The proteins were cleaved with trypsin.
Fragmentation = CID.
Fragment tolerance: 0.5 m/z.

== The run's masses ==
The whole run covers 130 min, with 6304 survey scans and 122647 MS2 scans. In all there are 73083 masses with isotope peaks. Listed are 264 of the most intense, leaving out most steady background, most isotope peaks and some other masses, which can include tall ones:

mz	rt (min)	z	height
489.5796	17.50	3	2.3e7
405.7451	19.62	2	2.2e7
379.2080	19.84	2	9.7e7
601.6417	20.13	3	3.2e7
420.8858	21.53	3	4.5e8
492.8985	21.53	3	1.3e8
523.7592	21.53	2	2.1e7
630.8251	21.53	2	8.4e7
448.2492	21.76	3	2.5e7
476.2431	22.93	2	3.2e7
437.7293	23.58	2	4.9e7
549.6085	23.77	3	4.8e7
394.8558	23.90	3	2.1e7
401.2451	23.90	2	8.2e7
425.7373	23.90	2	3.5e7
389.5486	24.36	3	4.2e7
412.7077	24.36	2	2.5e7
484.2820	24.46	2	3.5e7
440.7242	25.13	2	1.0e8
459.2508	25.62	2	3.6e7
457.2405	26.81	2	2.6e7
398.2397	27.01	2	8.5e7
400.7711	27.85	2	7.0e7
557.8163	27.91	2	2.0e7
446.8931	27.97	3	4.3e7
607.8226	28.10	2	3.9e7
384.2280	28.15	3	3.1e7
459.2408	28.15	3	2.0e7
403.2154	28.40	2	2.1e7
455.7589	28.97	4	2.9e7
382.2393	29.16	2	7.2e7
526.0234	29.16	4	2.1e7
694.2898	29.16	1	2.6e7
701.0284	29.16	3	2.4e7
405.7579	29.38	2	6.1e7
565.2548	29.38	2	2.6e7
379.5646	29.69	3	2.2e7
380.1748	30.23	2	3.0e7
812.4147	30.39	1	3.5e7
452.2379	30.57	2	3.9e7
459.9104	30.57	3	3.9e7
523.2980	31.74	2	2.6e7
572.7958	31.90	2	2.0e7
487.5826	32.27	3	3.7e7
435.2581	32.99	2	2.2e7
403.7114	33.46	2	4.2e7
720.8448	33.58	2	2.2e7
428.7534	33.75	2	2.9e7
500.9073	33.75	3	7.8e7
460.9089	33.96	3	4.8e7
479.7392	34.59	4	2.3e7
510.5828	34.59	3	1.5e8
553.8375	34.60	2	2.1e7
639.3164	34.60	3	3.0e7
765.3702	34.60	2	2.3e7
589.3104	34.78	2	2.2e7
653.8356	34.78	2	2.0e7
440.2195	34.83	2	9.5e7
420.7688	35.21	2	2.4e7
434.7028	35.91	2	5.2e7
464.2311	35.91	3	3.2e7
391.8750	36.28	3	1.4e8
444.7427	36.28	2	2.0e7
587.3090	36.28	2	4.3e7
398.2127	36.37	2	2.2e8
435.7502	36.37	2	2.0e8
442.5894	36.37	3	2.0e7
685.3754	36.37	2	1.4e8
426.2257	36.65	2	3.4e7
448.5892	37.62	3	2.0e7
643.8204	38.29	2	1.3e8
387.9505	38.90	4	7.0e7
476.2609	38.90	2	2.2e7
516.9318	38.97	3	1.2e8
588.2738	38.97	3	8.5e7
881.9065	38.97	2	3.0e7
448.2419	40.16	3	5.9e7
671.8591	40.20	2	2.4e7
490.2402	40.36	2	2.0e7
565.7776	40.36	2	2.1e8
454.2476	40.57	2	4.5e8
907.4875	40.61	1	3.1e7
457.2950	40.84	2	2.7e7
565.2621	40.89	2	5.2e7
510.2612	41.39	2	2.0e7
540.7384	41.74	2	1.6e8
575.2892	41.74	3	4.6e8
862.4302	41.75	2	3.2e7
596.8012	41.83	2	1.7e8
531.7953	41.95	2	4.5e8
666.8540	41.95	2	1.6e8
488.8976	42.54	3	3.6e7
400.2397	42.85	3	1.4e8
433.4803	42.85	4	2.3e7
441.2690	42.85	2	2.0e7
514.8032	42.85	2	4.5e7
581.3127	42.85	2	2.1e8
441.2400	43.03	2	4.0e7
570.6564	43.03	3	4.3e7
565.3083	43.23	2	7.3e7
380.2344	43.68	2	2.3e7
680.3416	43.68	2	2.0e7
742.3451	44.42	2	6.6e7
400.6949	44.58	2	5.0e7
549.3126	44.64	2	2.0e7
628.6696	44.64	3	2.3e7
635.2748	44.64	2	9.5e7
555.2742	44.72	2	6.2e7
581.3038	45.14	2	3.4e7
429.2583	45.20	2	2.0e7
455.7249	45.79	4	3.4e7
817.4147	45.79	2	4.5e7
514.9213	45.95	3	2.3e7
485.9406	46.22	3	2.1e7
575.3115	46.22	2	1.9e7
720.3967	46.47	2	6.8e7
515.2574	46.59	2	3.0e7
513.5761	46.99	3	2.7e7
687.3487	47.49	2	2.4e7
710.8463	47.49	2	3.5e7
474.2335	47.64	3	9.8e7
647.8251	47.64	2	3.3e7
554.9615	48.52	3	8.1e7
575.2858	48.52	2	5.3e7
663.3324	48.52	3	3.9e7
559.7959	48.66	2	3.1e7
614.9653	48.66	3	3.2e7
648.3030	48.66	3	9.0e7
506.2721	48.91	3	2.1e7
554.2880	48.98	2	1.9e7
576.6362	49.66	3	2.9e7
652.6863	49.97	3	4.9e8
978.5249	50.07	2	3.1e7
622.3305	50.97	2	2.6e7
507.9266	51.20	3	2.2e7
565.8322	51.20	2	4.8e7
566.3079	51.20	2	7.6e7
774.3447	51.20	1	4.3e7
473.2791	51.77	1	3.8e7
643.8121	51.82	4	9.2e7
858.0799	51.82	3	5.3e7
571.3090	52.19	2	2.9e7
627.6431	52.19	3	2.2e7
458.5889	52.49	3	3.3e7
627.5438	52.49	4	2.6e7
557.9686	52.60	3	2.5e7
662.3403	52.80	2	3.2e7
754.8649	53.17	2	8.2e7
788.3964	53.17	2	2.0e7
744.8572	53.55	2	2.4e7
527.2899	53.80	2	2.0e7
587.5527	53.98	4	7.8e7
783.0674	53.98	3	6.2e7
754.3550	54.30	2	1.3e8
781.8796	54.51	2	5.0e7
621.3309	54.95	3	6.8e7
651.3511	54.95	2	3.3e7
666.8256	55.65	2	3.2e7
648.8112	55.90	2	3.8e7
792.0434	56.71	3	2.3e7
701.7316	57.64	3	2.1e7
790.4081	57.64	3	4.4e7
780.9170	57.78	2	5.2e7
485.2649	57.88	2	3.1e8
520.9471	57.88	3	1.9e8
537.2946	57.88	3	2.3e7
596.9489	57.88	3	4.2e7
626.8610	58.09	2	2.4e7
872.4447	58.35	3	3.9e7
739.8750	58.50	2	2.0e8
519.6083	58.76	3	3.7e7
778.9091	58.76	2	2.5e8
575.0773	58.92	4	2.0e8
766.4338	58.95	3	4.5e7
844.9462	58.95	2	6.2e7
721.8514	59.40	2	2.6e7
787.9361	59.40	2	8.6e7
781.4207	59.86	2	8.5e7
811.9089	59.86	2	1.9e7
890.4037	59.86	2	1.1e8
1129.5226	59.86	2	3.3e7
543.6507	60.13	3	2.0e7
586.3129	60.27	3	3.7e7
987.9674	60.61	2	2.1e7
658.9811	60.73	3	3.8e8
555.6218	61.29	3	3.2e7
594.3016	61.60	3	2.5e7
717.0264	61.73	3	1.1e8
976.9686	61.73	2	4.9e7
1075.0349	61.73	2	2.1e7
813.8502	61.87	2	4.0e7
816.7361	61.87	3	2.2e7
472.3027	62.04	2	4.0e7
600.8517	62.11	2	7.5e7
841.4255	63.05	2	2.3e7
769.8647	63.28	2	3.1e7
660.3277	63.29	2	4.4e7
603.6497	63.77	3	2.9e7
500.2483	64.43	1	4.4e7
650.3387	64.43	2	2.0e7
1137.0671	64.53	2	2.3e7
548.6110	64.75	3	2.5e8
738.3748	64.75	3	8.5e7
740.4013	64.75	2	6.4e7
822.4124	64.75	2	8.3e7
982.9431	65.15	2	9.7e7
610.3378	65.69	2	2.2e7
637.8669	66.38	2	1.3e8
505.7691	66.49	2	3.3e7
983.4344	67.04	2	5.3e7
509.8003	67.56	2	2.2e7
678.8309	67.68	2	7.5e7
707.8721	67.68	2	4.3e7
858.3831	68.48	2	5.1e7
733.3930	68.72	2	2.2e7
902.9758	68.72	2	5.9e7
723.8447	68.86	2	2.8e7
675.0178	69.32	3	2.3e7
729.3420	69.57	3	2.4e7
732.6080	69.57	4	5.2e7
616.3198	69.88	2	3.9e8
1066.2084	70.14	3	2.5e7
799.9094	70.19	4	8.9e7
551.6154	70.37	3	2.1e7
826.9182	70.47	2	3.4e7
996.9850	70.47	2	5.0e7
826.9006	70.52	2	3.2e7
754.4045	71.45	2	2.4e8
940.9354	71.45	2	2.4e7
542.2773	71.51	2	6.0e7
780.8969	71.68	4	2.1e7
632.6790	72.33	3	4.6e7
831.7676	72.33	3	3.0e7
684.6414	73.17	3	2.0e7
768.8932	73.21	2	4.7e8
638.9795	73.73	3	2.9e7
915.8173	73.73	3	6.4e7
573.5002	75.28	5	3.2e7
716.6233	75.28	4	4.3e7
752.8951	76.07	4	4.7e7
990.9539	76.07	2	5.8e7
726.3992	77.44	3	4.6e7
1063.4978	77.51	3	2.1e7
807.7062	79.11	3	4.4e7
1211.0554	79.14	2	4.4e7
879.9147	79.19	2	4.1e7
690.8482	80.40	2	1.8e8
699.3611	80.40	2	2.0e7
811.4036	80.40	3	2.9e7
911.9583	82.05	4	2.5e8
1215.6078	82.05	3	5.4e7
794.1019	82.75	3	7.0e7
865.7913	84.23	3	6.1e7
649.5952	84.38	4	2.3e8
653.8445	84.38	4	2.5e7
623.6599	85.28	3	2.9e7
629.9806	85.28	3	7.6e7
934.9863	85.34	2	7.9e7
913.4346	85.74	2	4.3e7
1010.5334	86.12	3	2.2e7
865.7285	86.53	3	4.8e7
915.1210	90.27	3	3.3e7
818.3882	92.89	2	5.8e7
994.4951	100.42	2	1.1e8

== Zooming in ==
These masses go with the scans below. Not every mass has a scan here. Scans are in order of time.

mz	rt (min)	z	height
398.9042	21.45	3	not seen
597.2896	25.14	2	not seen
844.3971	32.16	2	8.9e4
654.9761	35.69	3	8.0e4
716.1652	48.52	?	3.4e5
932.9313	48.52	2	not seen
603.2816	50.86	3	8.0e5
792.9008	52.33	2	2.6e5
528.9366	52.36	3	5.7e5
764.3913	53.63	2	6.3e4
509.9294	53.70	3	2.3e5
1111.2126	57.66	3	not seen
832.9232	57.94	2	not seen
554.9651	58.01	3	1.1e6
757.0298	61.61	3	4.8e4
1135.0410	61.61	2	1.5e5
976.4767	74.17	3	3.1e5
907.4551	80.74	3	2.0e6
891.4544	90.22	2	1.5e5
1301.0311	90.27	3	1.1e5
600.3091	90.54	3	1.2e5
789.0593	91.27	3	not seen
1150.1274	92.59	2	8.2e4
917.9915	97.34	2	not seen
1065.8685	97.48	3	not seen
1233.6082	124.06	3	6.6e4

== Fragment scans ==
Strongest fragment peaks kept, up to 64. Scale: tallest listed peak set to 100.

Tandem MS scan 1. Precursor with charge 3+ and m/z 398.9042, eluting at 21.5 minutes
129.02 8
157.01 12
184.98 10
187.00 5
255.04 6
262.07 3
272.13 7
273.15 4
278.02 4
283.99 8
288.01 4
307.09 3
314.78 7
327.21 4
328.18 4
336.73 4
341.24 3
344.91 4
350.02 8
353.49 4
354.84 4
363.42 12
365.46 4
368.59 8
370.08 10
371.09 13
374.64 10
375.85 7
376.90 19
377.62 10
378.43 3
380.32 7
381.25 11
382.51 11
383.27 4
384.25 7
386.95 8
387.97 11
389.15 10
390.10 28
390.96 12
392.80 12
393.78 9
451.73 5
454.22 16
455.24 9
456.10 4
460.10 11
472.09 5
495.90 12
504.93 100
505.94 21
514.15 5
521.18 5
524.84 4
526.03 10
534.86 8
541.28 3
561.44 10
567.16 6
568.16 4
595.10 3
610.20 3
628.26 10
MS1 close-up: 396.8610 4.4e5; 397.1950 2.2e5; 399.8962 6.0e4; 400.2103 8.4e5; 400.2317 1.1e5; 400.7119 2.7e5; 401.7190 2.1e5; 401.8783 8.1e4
Possible sequences:
* RLLALSQEHK [confident]
Labelled peaks:
454.22 b4
371.09 y6++
628.26 y5
541.28 y4

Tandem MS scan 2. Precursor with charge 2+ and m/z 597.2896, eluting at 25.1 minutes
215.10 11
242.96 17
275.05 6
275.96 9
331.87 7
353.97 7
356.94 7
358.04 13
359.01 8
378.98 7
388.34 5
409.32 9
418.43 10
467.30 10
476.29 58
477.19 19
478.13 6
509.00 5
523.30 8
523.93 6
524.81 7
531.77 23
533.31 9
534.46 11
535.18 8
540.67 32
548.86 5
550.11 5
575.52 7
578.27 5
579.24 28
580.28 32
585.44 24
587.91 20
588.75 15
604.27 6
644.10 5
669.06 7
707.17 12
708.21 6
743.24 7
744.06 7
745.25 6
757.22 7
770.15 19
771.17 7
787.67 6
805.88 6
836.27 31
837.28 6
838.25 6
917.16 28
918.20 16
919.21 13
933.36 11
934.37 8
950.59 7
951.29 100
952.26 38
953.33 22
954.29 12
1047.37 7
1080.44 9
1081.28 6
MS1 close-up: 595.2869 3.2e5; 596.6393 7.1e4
Possible sequences:
* LEDECSELKK [confident]
Labelled peaks:
951.29 y8
476.29 y8++
952.26 y8 iso1
540.67 y9++
836.27 y7
531.77 y9-H2O++
242.96 b2
358.04 b3
707.17 y6
215.10 a2
933.36 y8-H2O
467.30 y8-H2O++
1080.44 y9
934.37 y8-H2O iso1
1047.37 b9
837.28 y7 iso1
275.05 y2
708.21 y6 iso1
1081.28 y9 iso1
604.27 y5

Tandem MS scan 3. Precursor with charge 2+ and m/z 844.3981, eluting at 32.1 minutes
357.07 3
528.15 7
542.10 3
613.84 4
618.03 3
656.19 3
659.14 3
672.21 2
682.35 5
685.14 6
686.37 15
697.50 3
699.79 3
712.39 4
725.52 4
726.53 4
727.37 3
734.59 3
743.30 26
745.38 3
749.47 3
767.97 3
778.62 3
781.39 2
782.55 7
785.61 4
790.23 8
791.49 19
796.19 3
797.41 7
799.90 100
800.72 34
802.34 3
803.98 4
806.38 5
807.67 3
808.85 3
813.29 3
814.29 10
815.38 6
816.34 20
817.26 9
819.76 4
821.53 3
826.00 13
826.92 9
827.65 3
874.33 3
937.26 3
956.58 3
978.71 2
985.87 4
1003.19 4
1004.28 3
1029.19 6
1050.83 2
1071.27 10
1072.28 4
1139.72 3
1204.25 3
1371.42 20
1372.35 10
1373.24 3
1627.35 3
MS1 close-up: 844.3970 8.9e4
Possible sequences:
* RQAEEAEEQSNVNLA [confident]
Labelled peaks:
799.90 b14++
743.30 b13++
1371.42 b12
686.37 b12++
814.29 b7
1071.27 b9
1372.35 b12 iso1
685.14 b6
815.38 b7 iso1
1072.28 b9 iso1
1003.19 y9
796.19 b7-H2O
1004.28 y9 iso1
745.38 y7
874.33 y8

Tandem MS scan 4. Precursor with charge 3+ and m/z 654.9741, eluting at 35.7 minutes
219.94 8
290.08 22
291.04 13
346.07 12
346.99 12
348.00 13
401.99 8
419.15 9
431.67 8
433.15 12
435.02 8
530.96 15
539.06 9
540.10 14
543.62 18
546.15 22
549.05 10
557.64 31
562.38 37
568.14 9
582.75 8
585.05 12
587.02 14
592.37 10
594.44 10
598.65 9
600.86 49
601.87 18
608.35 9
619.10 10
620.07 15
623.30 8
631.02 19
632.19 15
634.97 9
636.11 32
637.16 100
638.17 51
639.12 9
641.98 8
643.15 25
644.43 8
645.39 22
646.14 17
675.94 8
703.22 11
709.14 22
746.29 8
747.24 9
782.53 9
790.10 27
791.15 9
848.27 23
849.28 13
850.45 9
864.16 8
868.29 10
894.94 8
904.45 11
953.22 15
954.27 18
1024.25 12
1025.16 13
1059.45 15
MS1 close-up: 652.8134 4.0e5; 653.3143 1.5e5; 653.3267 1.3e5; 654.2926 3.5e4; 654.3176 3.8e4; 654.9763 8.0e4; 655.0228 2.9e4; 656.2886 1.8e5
Possible sequences:
* GLGDEDGSNPFTQVLEER [unlikely]
* RPDYDGGSPNLSYHVER as its M+1 isotope [unlikely]
Labelled peaks under the best match:
645.39 y5
546.15 y4
709.14 b14++
953.22 y17++
433.15 y3
868.29 y15++
746.29 y13++
894.94 b17++

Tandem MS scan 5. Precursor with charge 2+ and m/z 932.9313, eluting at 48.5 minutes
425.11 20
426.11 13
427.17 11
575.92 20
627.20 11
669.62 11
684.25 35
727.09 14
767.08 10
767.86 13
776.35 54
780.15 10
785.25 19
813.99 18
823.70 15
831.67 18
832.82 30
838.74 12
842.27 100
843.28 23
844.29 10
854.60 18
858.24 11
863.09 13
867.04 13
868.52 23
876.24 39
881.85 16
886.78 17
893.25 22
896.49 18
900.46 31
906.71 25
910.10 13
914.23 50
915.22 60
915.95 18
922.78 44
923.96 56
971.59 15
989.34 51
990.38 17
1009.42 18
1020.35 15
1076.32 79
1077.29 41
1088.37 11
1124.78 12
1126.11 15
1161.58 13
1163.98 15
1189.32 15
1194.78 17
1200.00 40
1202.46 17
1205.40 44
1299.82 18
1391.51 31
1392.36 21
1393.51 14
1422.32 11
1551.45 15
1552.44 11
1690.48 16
Possible sequences:
* LSLC(cam)GEESFGTGSDHIR [confident]
Labelled peaks:
842.27 y8
1076.32 y10
923.96 precursor-H2O++
776.35 y14++
989.34 y9
1205.40 y11
1077.29 y10 iso1
876.24 b8
684.25 y6
1391.51 y13
832.82 y15++
843.28 y8 iso1
1392.36 y13 iso1
425.11 y3
785.25 y7
990.38 y9 iso1
1690.48 b16
1551.45 y14
627.20 y5
858.24 b8-H2O
1552.44 y14 iso1

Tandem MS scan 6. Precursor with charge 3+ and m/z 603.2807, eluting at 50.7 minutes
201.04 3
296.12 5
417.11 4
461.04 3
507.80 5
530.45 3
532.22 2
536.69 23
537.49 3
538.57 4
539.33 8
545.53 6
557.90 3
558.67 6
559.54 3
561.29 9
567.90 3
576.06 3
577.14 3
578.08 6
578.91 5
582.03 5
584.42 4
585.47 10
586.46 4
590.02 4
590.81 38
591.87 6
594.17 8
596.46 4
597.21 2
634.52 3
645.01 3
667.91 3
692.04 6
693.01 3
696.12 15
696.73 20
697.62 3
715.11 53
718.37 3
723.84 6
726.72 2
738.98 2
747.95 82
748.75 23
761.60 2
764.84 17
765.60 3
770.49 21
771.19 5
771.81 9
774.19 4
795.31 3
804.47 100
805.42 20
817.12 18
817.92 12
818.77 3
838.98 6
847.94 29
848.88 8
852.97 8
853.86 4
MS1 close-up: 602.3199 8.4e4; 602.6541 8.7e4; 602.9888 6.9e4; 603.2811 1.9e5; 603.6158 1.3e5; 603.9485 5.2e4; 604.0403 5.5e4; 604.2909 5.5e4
Possible sequences:
* LSLCGEESFGTGSDHIR [probable]
Labelled peaks:
804.47 y15++
747.95 y14++
847.94 y16++
536.69 y15+++
696.73 y13++
817.12 b16++
417.11 b4
201.04 b2
667.91 y12++

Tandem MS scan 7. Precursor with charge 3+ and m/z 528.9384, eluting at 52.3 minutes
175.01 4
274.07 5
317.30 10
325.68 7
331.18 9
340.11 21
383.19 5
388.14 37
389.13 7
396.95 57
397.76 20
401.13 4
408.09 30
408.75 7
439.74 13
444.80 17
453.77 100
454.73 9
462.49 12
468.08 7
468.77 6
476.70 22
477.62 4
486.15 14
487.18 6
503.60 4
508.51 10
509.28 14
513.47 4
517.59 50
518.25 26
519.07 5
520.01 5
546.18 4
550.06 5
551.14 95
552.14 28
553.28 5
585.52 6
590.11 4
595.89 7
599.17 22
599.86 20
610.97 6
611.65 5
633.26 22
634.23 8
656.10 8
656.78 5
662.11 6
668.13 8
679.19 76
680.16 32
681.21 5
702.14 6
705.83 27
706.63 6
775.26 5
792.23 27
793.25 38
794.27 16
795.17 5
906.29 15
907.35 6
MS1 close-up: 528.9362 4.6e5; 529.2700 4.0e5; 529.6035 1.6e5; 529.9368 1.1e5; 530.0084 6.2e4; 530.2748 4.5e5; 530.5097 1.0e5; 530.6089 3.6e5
Possible sequences:
* RESIFC(cam)IQYNVR [confident]
Labelled peaks:
453.77 b7++
551.14 y4
679.19 y5
396.95 y6++ or b6++
517.59 b8++
793.25 b6
388.14 y3
680.16 y5 iso1
552.14 y4 iso1
792.23 y6
705.83 b11++ or y11-H2O++
599.17 b9++
633.26 b5
476.70 y7++
340.11 y5++
444.80 b7-H2O++
794.27 b6 iso1
906.29 b7
486.15 b4
317.30 b5++
634.23 b5 iso1
656.10 b10++
389.13 y3 iso1
907.35 b7 iso1
487.18 b4 iso1
550.06 y8++
274.07 y2
175.01 y1

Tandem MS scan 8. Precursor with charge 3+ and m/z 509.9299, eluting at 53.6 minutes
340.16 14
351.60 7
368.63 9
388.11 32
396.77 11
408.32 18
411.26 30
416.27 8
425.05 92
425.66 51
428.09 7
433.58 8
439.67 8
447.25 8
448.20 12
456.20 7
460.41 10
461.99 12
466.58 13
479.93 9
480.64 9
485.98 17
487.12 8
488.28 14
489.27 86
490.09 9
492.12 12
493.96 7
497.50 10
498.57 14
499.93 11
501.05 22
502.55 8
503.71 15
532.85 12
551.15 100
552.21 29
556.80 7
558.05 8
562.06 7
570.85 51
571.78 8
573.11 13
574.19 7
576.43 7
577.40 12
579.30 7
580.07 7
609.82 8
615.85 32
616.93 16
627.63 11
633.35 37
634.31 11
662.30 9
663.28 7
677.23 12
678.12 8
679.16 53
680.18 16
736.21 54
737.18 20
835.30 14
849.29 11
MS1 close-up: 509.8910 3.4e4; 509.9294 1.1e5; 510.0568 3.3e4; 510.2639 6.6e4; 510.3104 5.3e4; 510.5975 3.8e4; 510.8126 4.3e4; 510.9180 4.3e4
Against scan 7, the neutral mass is about 57.03 Da lighter. The peaks in common include scan 7's b5, y3, y4 and y5. Moved by the same mass, divided by the ion's charge: scan 7's b6 to 736.21, b7 to 849.29, b7++ to 425.05, b8++ to 489.27, b9++ to 570.85.
Possible sequences:
* RESIFCIQYNVR [confident]
Labelled peaks:
551.15 y4
425.05 b7++
489.27 b8++
736.21 b6
679.16 y5
570.85 b9++
633.35 b5
388.11 y3
552.21 y4 iso1
737.18 b6 iso1
680.18 y5 iso1
677.23 b11++ or y11-H2O++
448.20 y7++
627.63 b10++
849.29 b7
634.31 b5 iso1
396.77 y6++
368.63 b6++

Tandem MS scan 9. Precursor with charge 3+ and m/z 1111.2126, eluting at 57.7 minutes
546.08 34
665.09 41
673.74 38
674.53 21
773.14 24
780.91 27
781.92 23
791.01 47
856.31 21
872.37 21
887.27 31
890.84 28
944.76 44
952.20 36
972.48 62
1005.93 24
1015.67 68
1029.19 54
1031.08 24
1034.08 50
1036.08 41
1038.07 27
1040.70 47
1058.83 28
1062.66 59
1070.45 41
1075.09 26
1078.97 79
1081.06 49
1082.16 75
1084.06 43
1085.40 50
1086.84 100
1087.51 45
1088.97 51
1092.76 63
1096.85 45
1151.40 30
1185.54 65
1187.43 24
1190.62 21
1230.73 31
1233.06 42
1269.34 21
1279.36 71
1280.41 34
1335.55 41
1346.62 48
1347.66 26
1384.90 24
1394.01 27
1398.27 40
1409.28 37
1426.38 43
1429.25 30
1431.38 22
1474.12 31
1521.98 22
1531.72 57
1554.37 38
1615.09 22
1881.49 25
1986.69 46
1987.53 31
Possible sequences:
* AGEQEEEEEEVEEKKPDPLHQLVLHFSR [probable]
Labelled peaks:
1086.84 y18++
972.48 y16++
1346.62 y11
1409.28 y23++
546.08 y4
887.27 b15++
1474.12 y24++
1151.40 y19++
1394.01 b24++
1347.66 y11 iso1
773.14 b7
1384.90 b24-H2O++

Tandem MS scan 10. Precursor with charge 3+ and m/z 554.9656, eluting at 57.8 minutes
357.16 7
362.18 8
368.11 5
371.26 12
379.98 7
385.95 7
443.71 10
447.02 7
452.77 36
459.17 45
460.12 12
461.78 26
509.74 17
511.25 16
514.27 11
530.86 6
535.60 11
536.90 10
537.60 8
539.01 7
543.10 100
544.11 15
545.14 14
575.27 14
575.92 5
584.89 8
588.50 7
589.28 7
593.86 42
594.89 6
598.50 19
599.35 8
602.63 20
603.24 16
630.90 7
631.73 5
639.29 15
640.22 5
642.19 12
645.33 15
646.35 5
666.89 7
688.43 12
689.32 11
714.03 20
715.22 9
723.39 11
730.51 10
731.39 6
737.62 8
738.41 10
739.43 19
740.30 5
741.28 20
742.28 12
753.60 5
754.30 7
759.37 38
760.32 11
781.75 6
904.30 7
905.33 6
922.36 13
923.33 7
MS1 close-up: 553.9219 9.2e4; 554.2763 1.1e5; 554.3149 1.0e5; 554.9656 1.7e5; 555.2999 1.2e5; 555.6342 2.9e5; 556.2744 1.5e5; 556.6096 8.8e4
Possible sequences:
* GQTVQQVYNSVGALAK [confident]
Labelled peaks:
459.17 y5
593.86 b11-H2O++
759.37 y8
452.77 b8++
461.78 y9++
602.63 b11++
741.28 b7
739.43 y14++
509.74 b9++
511.25 y10++
645.33 y7
639.29 y12++
575.27 y11++
922.36 y9
460.12 y5 iso1
642.19 b6
742.28 b7 iso1
371.26 y8-H2O++ or b7++
760.32 y8 iso1
514.27 b5
723.39 b14++
443.71 b8-H2O++
666.89 b13++
923.33 y9 iso1
646.35 y7 iso1
368.11 b4-H2O

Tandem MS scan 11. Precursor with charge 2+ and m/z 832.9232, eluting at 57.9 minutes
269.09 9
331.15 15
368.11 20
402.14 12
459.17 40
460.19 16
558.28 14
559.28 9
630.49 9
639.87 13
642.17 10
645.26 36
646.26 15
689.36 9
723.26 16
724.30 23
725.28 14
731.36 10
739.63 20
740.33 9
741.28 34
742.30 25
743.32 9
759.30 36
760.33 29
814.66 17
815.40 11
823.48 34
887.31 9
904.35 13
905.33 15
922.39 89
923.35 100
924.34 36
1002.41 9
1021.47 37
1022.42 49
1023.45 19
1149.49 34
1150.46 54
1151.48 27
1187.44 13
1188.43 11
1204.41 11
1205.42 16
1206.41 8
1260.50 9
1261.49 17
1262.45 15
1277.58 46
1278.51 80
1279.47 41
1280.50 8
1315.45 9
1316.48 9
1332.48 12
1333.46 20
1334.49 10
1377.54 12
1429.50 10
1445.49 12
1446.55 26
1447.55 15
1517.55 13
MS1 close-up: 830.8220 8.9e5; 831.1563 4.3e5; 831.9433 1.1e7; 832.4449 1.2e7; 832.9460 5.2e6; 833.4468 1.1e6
Possible sequences:
* GQTVQQVYN(deam)SVGALAK as its M+1 isotope [probable]
Labelled peaks:
923.35 y9
1278.51 y12
1150.46 y11
1022.42 y10
1279.47 y12 iso1
459.17 y5
645.26 y7
924.34 y9 iso1
823.48 precursor-H2O++
741.28 b7
760.33 y8
1151.48 y11 iso1
1446.55 b14
724.30 b7-NH3
368.11 b4-H2O
1333.46 b13
1023.45 y10 iso1
1261.49 y12-NH3
1205.42 b11
723.26 b7-H2O
460.19 y5 iso1
331.15 y3
905.33 y9-H2O
1447.55 b14 iso1
646.26 y7 iso1
558.28 y6
725.28 b7-NH3 iso1
1187.44 b11-H2O
904.35 b8
639.87 y12++
1517.55 b15
402.14 y4
1377.54 y13
1334.49 b13 iso1
1429.50 b14-NH3
642.17 b6
1002.41 b9-NH3
1260.50 y12-H2O
1315.45 b13-H2O
689.36 y13++
269.09 b3-H2O
887.31 b8-NH3
1206.41 b11 iso1

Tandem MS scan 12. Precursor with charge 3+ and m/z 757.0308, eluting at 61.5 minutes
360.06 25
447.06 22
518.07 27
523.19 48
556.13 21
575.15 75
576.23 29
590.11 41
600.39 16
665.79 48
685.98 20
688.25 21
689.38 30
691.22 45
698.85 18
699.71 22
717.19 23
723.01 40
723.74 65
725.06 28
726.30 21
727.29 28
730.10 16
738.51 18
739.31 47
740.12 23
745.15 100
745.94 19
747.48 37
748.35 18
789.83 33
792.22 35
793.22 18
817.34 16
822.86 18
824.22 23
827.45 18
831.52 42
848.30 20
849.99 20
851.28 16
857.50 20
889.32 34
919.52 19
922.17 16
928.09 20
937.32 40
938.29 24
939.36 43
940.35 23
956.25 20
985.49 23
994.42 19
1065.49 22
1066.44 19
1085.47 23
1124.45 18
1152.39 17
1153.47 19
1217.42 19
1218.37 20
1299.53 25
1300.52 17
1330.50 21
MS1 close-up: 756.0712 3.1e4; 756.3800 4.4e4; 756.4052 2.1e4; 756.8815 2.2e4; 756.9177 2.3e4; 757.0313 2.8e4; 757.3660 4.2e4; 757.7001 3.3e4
Possible sequences:
* IVNDNPYGN(deam)GTAIFTTN(deam)GATAR [probable]
Labelled peaks:
665.79 b13++
739.31 b14++
691.22 y7
939.36 y9
831.52 b16-H2O++
590.11 y6
792.22 y8
789.83 b15++
727.29 y15++
940.35 y9 iso1
1330.50 b13
556.13 b5
857.50 y17++
1217.42 b12
698.85 y14++
793.22 y8 iso1
600.39 b12-H2O++

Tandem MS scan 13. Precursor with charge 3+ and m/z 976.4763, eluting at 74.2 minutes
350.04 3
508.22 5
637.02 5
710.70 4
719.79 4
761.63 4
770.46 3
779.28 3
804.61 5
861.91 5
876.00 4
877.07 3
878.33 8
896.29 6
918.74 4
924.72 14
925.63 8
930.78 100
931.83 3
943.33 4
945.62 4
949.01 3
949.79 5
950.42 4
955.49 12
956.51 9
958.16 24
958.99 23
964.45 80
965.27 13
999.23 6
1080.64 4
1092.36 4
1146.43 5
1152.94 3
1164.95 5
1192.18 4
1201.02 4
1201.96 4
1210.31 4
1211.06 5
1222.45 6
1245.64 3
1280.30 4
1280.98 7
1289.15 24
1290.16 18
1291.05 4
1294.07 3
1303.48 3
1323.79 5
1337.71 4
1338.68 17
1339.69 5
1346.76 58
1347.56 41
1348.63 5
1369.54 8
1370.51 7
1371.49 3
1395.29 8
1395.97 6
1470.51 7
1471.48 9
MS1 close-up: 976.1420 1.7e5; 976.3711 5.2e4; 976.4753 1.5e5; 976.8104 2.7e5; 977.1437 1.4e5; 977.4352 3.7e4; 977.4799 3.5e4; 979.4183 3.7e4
Possible sequences:
* HPN(deam)GTQETILLNHTFNETQIEWFR as its M+1 isotope [probable]
Labelled peaks:
930.78 y23+++
1346.76 y22++
1289.15 y21++
924.72 y23-H2O+++ or y23-NH3+++
878.33 y6
1395.29 y23++
1369.54 y10
1470.51 y11
1370.51 y10 iso1
1222.45 y9
1092.36 b10
779.28 b14++
350.04 b3

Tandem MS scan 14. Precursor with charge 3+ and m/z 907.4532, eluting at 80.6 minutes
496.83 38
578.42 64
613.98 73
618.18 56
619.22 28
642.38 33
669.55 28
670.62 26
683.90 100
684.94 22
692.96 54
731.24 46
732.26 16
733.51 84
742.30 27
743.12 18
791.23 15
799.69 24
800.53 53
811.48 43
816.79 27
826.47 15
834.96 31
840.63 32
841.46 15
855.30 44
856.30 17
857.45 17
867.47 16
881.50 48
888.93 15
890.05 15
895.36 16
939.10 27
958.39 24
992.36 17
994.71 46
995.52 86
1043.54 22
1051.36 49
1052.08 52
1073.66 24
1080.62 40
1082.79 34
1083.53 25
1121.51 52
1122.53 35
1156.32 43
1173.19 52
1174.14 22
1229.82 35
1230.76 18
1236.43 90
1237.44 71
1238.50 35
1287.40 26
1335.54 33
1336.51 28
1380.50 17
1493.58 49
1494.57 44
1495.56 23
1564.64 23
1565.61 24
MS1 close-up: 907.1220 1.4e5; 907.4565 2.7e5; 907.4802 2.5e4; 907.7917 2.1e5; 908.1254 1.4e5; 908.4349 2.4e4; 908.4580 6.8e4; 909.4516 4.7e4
Possible sequences:
* AEAHFSLVHYAGTVDYN(deam)IIGWLDK [possible]
* AEAHFSLVHYAGTVDYNIIGWLDK as its M+1 isotope [unlikely]
Labelled peaks under the best match:
995.52 b18++
1237.44 y10
578.42 b10++
618.18 y5
692.96 b13++
1052.08 b19++
881.50 b16++
731.24 y6
855.30 b8
1156.32 y20++
1080.62 b20++
496.83 b9++
1229.82 b22++
1238.50 y10 iso1
1082.79 y19++
642.38 b12++
840.63 y22+++
1336.51 y11
619.22 y5 iso1
742.30 b14++
939.10 b17++
1287.40 b23++
799.69 b15++
992.36 b9
856.30 b8 iso1
732.26 y6 iso1

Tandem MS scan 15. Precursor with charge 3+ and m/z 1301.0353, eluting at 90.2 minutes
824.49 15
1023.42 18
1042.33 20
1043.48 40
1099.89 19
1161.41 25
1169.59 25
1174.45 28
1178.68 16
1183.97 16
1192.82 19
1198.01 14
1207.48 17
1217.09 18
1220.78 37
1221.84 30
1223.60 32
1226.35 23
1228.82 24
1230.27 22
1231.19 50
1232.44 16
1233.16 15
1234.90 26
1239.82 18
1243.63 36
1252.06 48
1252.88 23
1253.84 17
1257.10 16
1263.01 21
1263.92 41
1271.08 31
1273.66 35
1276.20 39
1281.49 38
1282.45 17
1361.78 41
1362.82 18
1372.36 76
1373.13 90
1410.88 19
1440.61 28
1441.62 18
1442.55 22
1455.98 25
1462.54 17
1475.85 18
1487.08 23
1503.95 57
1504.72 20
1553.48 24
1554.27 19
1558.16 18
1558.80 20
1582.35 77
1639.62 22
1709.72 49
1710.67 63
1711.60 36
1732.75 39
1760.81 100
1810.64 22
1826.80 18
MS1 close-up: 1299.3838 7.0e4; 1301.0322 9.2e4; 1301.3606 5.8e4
Possible sequences:
* LPAVGGNEGVGQVIAVGSSVSALKPGDWVIPAN(deam)AGLGTWR [possible]
* LPAVGGNEGVGQVIAVGSSVSALKPGDWVIPANAGLGTWR as its M+1 isotope [unlikely]
Labelled peaks under the best match:
1760.81 y36++
1373.13 b29++
1582.35 y32++
1710.67 y16
1043.48 y10
1732.75 y35++
1220.78 y24++
1711.60 y16 iso1
1273.66 b14-H2O
1174.45 y36+++
1810.64 y37++
1475.85 y29++
1207.48 y37+++
1178.68 b13

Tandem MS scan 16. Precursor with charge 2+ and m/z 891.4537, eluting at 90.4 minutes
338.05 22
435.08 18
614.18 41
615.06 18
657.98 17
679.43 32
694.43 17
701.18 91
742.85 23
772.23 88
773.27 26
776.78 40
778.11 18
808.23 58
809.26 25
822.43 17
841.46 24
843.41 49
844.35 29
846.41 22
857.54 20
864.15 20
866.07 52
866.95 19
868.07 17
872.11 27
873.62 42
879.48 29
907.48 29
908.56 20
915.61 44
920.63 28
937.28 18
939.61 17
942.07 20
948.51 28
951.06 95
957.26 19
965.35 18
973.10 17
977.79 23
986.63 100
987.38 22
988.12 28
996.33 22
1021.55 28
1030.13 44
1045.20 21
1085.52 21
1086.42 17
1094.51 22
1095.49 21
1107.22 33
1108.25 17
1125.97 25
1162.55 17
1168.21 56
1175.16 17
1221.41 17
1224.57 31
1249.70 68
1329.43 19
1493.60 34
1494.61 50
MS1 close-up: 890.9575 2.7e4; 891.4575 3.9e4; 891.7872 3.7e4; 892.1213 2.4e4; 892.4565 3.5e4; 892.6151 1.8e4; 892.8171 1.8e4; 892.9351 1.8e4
Possible sequences:
* TWGSQNSLVEMLFLR as its M+1 isotope [unlikely]
* TWGSQ(deam)NSLVEMLFLR [unlikely]
Labelled peaks under the best match:
808.23 y6
1493.60 y13 or b13
1107.22 y9
679.43 y5
907.48 y7
809.26 y6 iso1
908.56 y7 iso1
1329.43 b12-NH3
435.08 y3
1221.41 y10
1108.25 y9 iso1

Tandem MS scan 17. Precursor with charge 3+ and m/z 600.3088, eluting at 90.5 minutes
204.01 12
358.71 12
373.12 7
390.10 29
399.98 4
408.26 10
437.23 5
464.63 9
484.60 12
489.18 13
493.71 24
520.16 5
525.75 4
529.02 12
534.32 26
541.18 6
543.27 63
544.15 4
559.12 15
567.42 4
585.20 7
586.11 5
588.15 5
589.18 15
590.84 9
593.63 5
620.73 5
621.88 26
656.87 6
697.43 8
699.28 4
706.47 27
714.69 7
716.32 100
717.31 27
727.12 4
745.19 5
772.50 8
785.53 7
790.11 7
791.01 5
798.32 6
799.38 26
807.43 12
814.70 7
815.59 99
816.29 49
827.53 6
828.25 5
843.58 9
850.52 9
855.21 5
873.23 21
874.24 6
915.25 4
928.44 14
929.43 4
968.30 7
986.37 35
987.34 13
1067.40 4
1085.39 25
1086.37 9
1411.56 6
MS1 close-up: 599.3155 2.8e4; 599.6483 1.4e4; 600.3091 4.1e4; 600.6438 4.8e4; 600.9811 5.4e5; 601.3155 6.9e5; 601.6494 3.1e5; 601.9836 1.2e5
Possible sequences:
* AQEQQNLGLTPEREGK as its M+1 isotope [likely]
Labelled peaks:
816.29 y7
986.37 y9
799.38 y7-NH3
493.71 y9++
489.18 y4
987.34 y9 iso1
484.60 y9-H2O++ or y13-H2O+++
204.01 y2
590.84 b11++
585.20 b5
541.18 y10-H2O++
699.28 b6

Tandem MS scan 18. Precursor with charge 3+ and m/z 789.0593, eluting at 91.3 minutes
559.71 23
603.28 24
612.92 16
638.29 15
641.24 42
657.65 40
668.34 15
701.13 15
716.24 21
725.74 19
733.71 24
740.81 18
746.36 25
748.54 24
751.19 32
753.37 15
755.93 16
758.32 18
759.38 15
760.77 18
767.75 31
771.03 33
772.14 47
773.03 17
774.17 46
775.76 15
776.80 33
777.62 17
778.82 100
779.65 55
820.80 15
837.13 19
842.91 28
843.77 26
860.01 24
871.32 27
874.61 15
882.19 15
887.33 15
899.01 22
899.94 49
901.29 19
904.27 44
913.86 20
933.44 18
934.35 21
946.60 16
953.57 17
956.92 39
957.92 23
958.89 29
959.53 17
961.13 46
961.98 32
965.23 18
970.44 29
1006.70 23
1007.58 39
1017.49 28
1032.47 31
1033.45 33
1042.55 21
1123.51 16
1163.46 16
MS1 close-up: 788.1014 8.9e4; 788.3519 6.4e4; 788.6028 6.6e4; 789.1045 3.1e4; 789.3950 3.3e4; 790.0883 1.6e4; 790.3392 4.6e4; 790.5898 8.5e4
Possible sequences:
* GANALLQCEIAGTGPFEVNWFK [unlikely]
Labelled peaks:
641.24 y11++
733.71 y13++
837.13 b17++
1123.51 y9
612.92 y10++ or b13-H2O++
753.37 b8-H2O
668.34 b7

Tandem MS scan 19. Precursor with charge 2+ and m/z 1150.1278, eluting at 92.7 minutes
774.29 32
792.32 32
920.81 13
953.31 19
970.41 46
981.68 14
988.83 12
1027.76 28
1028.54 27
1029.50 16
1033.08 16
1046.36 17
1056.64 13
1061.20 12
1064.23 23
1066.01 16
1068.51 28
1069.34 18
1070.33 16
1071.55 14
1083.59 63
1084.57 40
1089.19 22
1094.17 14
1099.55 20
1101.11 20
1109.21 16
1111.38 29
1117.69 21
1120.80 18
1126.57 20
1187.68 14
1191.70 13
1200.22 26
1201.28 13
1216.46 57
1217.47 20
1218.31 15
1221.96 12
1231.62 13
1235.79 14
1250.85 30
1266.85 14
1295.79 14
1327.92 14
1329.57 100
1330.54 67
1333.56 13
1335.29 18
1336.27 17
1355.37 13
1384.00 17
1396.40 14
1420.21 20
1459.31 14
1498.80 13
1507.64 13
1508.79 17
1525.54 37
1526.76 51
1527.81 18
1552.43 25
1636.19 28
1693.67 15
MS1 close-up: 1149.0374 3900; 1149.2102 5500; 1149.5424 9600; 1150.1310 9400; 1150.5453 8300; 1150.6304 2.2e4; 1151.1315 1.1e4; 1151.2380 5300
Possible sequences:
* HIADLAGNPDLVLPVPAFNVIN [probable]
Labelled peaks:
1329.57 b13
1330.54 b13 iso1
1083.59 y10
1216.46 b12
970.41 y9
1084.57 y10 iso1
792.32 b8
774.29 y7
1217.47 b12 iso1
1508.79 b15-NH3
1295.79 y12
1507.64 y14 or b15-H2O

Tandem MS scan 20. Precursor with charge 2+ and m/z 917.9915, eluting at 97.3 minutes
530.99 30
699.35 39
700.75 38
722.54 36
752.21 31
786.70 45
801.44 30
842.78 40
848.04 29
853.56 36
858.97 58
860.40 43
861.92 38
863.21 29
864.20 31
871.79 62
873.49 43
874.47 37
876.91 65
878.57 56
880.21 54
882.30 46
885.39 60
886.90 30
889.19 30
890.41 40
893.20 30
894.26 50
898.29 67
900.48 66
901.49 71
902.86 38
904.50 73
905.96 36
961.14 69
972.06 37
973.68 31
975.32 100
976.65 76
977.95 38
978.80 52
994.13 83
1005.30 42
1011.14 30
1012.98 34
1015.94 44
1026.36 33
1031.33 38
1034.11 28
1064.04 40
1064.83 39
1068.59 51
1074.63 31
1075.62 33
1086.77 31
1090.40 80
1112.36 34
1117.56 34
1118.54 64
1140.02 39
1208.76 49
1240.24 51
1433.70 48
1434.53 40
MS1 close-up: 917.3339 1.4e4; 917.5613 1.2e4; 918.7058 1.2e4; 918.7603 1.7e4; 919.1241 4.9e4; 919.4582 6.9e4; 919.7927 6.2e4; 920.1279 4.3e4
Possible sequences:
* FLSQIESDCLALLQVR [unlikely]
Labelled peaks:
1433.70 b13
1434.53 b13 iso1
699.35 y6
1117.56 y10

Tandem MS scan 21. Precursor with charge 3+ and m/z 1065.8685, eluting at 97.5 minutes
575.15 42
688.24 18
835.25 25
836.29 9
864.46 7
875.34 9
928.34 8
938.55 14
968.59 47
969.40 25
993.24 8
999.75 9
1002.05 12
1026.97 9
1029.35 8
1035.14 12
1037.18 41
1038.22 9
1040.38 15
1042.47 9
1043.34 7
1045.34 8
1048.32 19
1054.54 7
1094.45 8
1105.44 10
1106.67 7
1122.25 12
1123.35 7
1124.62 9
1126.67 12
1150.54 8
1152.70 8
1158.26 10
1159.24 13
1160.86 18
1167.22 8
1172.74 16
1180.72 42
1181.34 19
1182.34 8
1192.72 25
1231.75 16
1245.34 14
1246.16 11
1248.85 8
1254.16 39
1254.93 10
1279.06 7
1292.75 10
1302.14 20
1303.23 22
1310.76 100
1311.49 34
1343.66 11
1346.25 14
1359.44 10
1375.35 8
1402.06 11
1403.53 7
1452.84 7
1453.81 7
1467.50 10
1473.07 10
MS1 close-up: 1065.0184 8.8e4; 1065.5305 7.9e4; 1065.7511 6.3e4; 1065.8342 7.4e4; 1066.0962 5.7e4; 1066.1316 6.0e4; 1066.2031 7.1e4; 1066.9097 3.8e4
Possible sequences:
* LDYLDLYLIHWPQGFQSGNVFLPTDDK as its M+1 isotope [probable]
Labelled peaks:
1310.76 b22++
968.59 y17++
1180.72 b20++
575.15 y5
1037.18 y18++
1254.16 b21++
1192.72 y11
835.25 y7
1048.32 y9
688.24 y6
1231.75 y21++
1002.05 b16++
1402.06 y24++
1105.44 y10
1467.50 y13 or b25++
1359.44 b23++
836.29 y7 iso1
875.34 y16++
1150.54 y20++
1094.45 a9
1045.34 b17++
864.46 b14++
1279.06 y22-H2O++

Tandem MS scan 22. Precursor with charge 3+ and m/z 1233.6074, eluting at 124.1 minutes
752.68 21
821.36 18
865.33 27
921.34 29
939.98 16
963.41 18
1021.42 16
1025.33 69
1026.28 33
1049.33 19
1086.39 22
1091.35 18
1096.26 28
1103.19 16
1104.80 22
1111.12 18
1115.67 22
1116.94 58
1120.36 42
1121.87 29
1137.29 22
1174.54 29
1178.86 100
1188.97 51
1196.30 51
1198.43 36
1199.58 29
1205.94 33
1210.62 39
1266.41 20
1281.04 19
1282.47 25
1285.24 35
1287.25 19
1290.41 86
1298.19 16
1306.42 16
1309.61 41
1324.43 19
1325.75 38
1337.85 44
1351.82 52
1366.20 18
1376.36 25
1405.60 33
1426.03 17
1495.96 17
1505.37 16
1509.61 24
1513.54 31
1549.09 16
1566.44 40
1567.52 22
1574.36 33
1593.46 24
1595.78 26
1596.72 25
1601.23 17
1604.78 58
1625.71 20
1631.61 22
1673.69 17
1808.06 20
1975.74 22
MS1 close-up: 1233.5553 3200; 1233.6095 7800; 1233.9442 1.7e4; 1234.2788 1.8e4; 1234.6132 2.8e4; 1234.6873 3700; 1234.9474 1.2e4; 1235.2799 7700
Possible sequences:
* QYFIGVLDIAGFEIFDFNTLEQLC(cam)INFTNEK [probable]
Labelled peaks:
1290.41 y21++
1025.33 y8
1604.78 b27++
1337.85 b23++
1120.36 b10
1566.44 b14
1325.75 y22++
1026.28 y8 iso1
1574.36 y27++
1096.26 b19++
865.33 y7
1595.78 b27-H2O++
1567.52 b14 iso1
1975.74 b17
1266.41 y10
1049.33 b9
1281.04 b22++ or y21-H2O++
1324.43 b12
821.36 b7
1495.96 y25++
1021.42 a9
1306.42 b12-H2O

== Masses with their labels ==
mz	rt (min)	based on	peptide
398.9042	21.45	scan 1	RLLALSQEHK
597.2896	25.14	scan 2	LEDECSELKK
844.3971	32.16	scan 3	RQAEEAEEQSNVNLA
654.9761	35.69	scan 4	GLGDEDGSNPFTQVLEER (only a guess)
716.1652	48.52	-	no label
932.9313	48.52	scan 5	LSLC(cam)GEESFGTGSDHIR
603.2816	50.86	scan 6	LSLCGEESFGTGSDHIR
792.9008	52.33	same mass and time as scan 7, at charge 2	RESIFC(cam)IQYNVR
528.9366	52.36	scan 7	RESIFC(cam)IQYNVR
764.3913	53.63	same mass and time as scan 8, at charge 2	RESIFCIQYNVR
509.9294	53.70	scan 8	RESIFCIQYNVR
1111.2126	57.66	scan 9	AGEQEEEEEEVEEKKPDPLHQLVLHFSR
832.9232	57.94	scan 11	GQTVQQVYN(deam)SVGALAK as its M+1 isotope
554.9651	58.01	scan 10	GQTVQQVYNSVGALAK
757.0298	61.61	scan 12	IVNDNPYGN(deam)GTAIFTTN(deam)GATAR
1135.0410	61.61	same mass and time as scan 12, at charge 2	IVNDNPYGN(deam)GTAIFTTN(deam)GATAR
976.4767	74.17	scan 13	HPN(deam)GTQETILLNHTFNETQIEWFR as its M+1 isotope
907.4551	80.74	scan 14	AEAHFSLVHYAGTVDYN(deam)IIGWLDK (uncertain)
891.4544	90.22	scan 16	TWGSQNSLVEMLFLR as its M+1 isotope (only a guess)
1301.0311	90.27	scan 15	LPAVGGNEGVGQVIAVGSSVSALKPGDWVIPAN(deam)AGLGTWR (uncertain)
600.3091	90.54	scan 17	AQEQQNLGLTPEREGK as its M+1 isotope (uncertain)
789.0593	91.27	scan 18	GANALLQCEIAGTGPFEVNWFK (only a guess)
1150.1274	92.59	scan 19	HIADLAGNPDLVLPVPAFNVIN
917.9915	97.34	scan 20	FLSQIESDCLALLQVR (only a guess)
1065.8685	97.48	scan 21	LDYLDLYLIHWPQGFQSGNVFLPTDDK as its M+1 isotope
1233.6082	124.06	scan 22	QYFIGVLDIAGFEIFDFNTLEQLC(cam)INFTNEK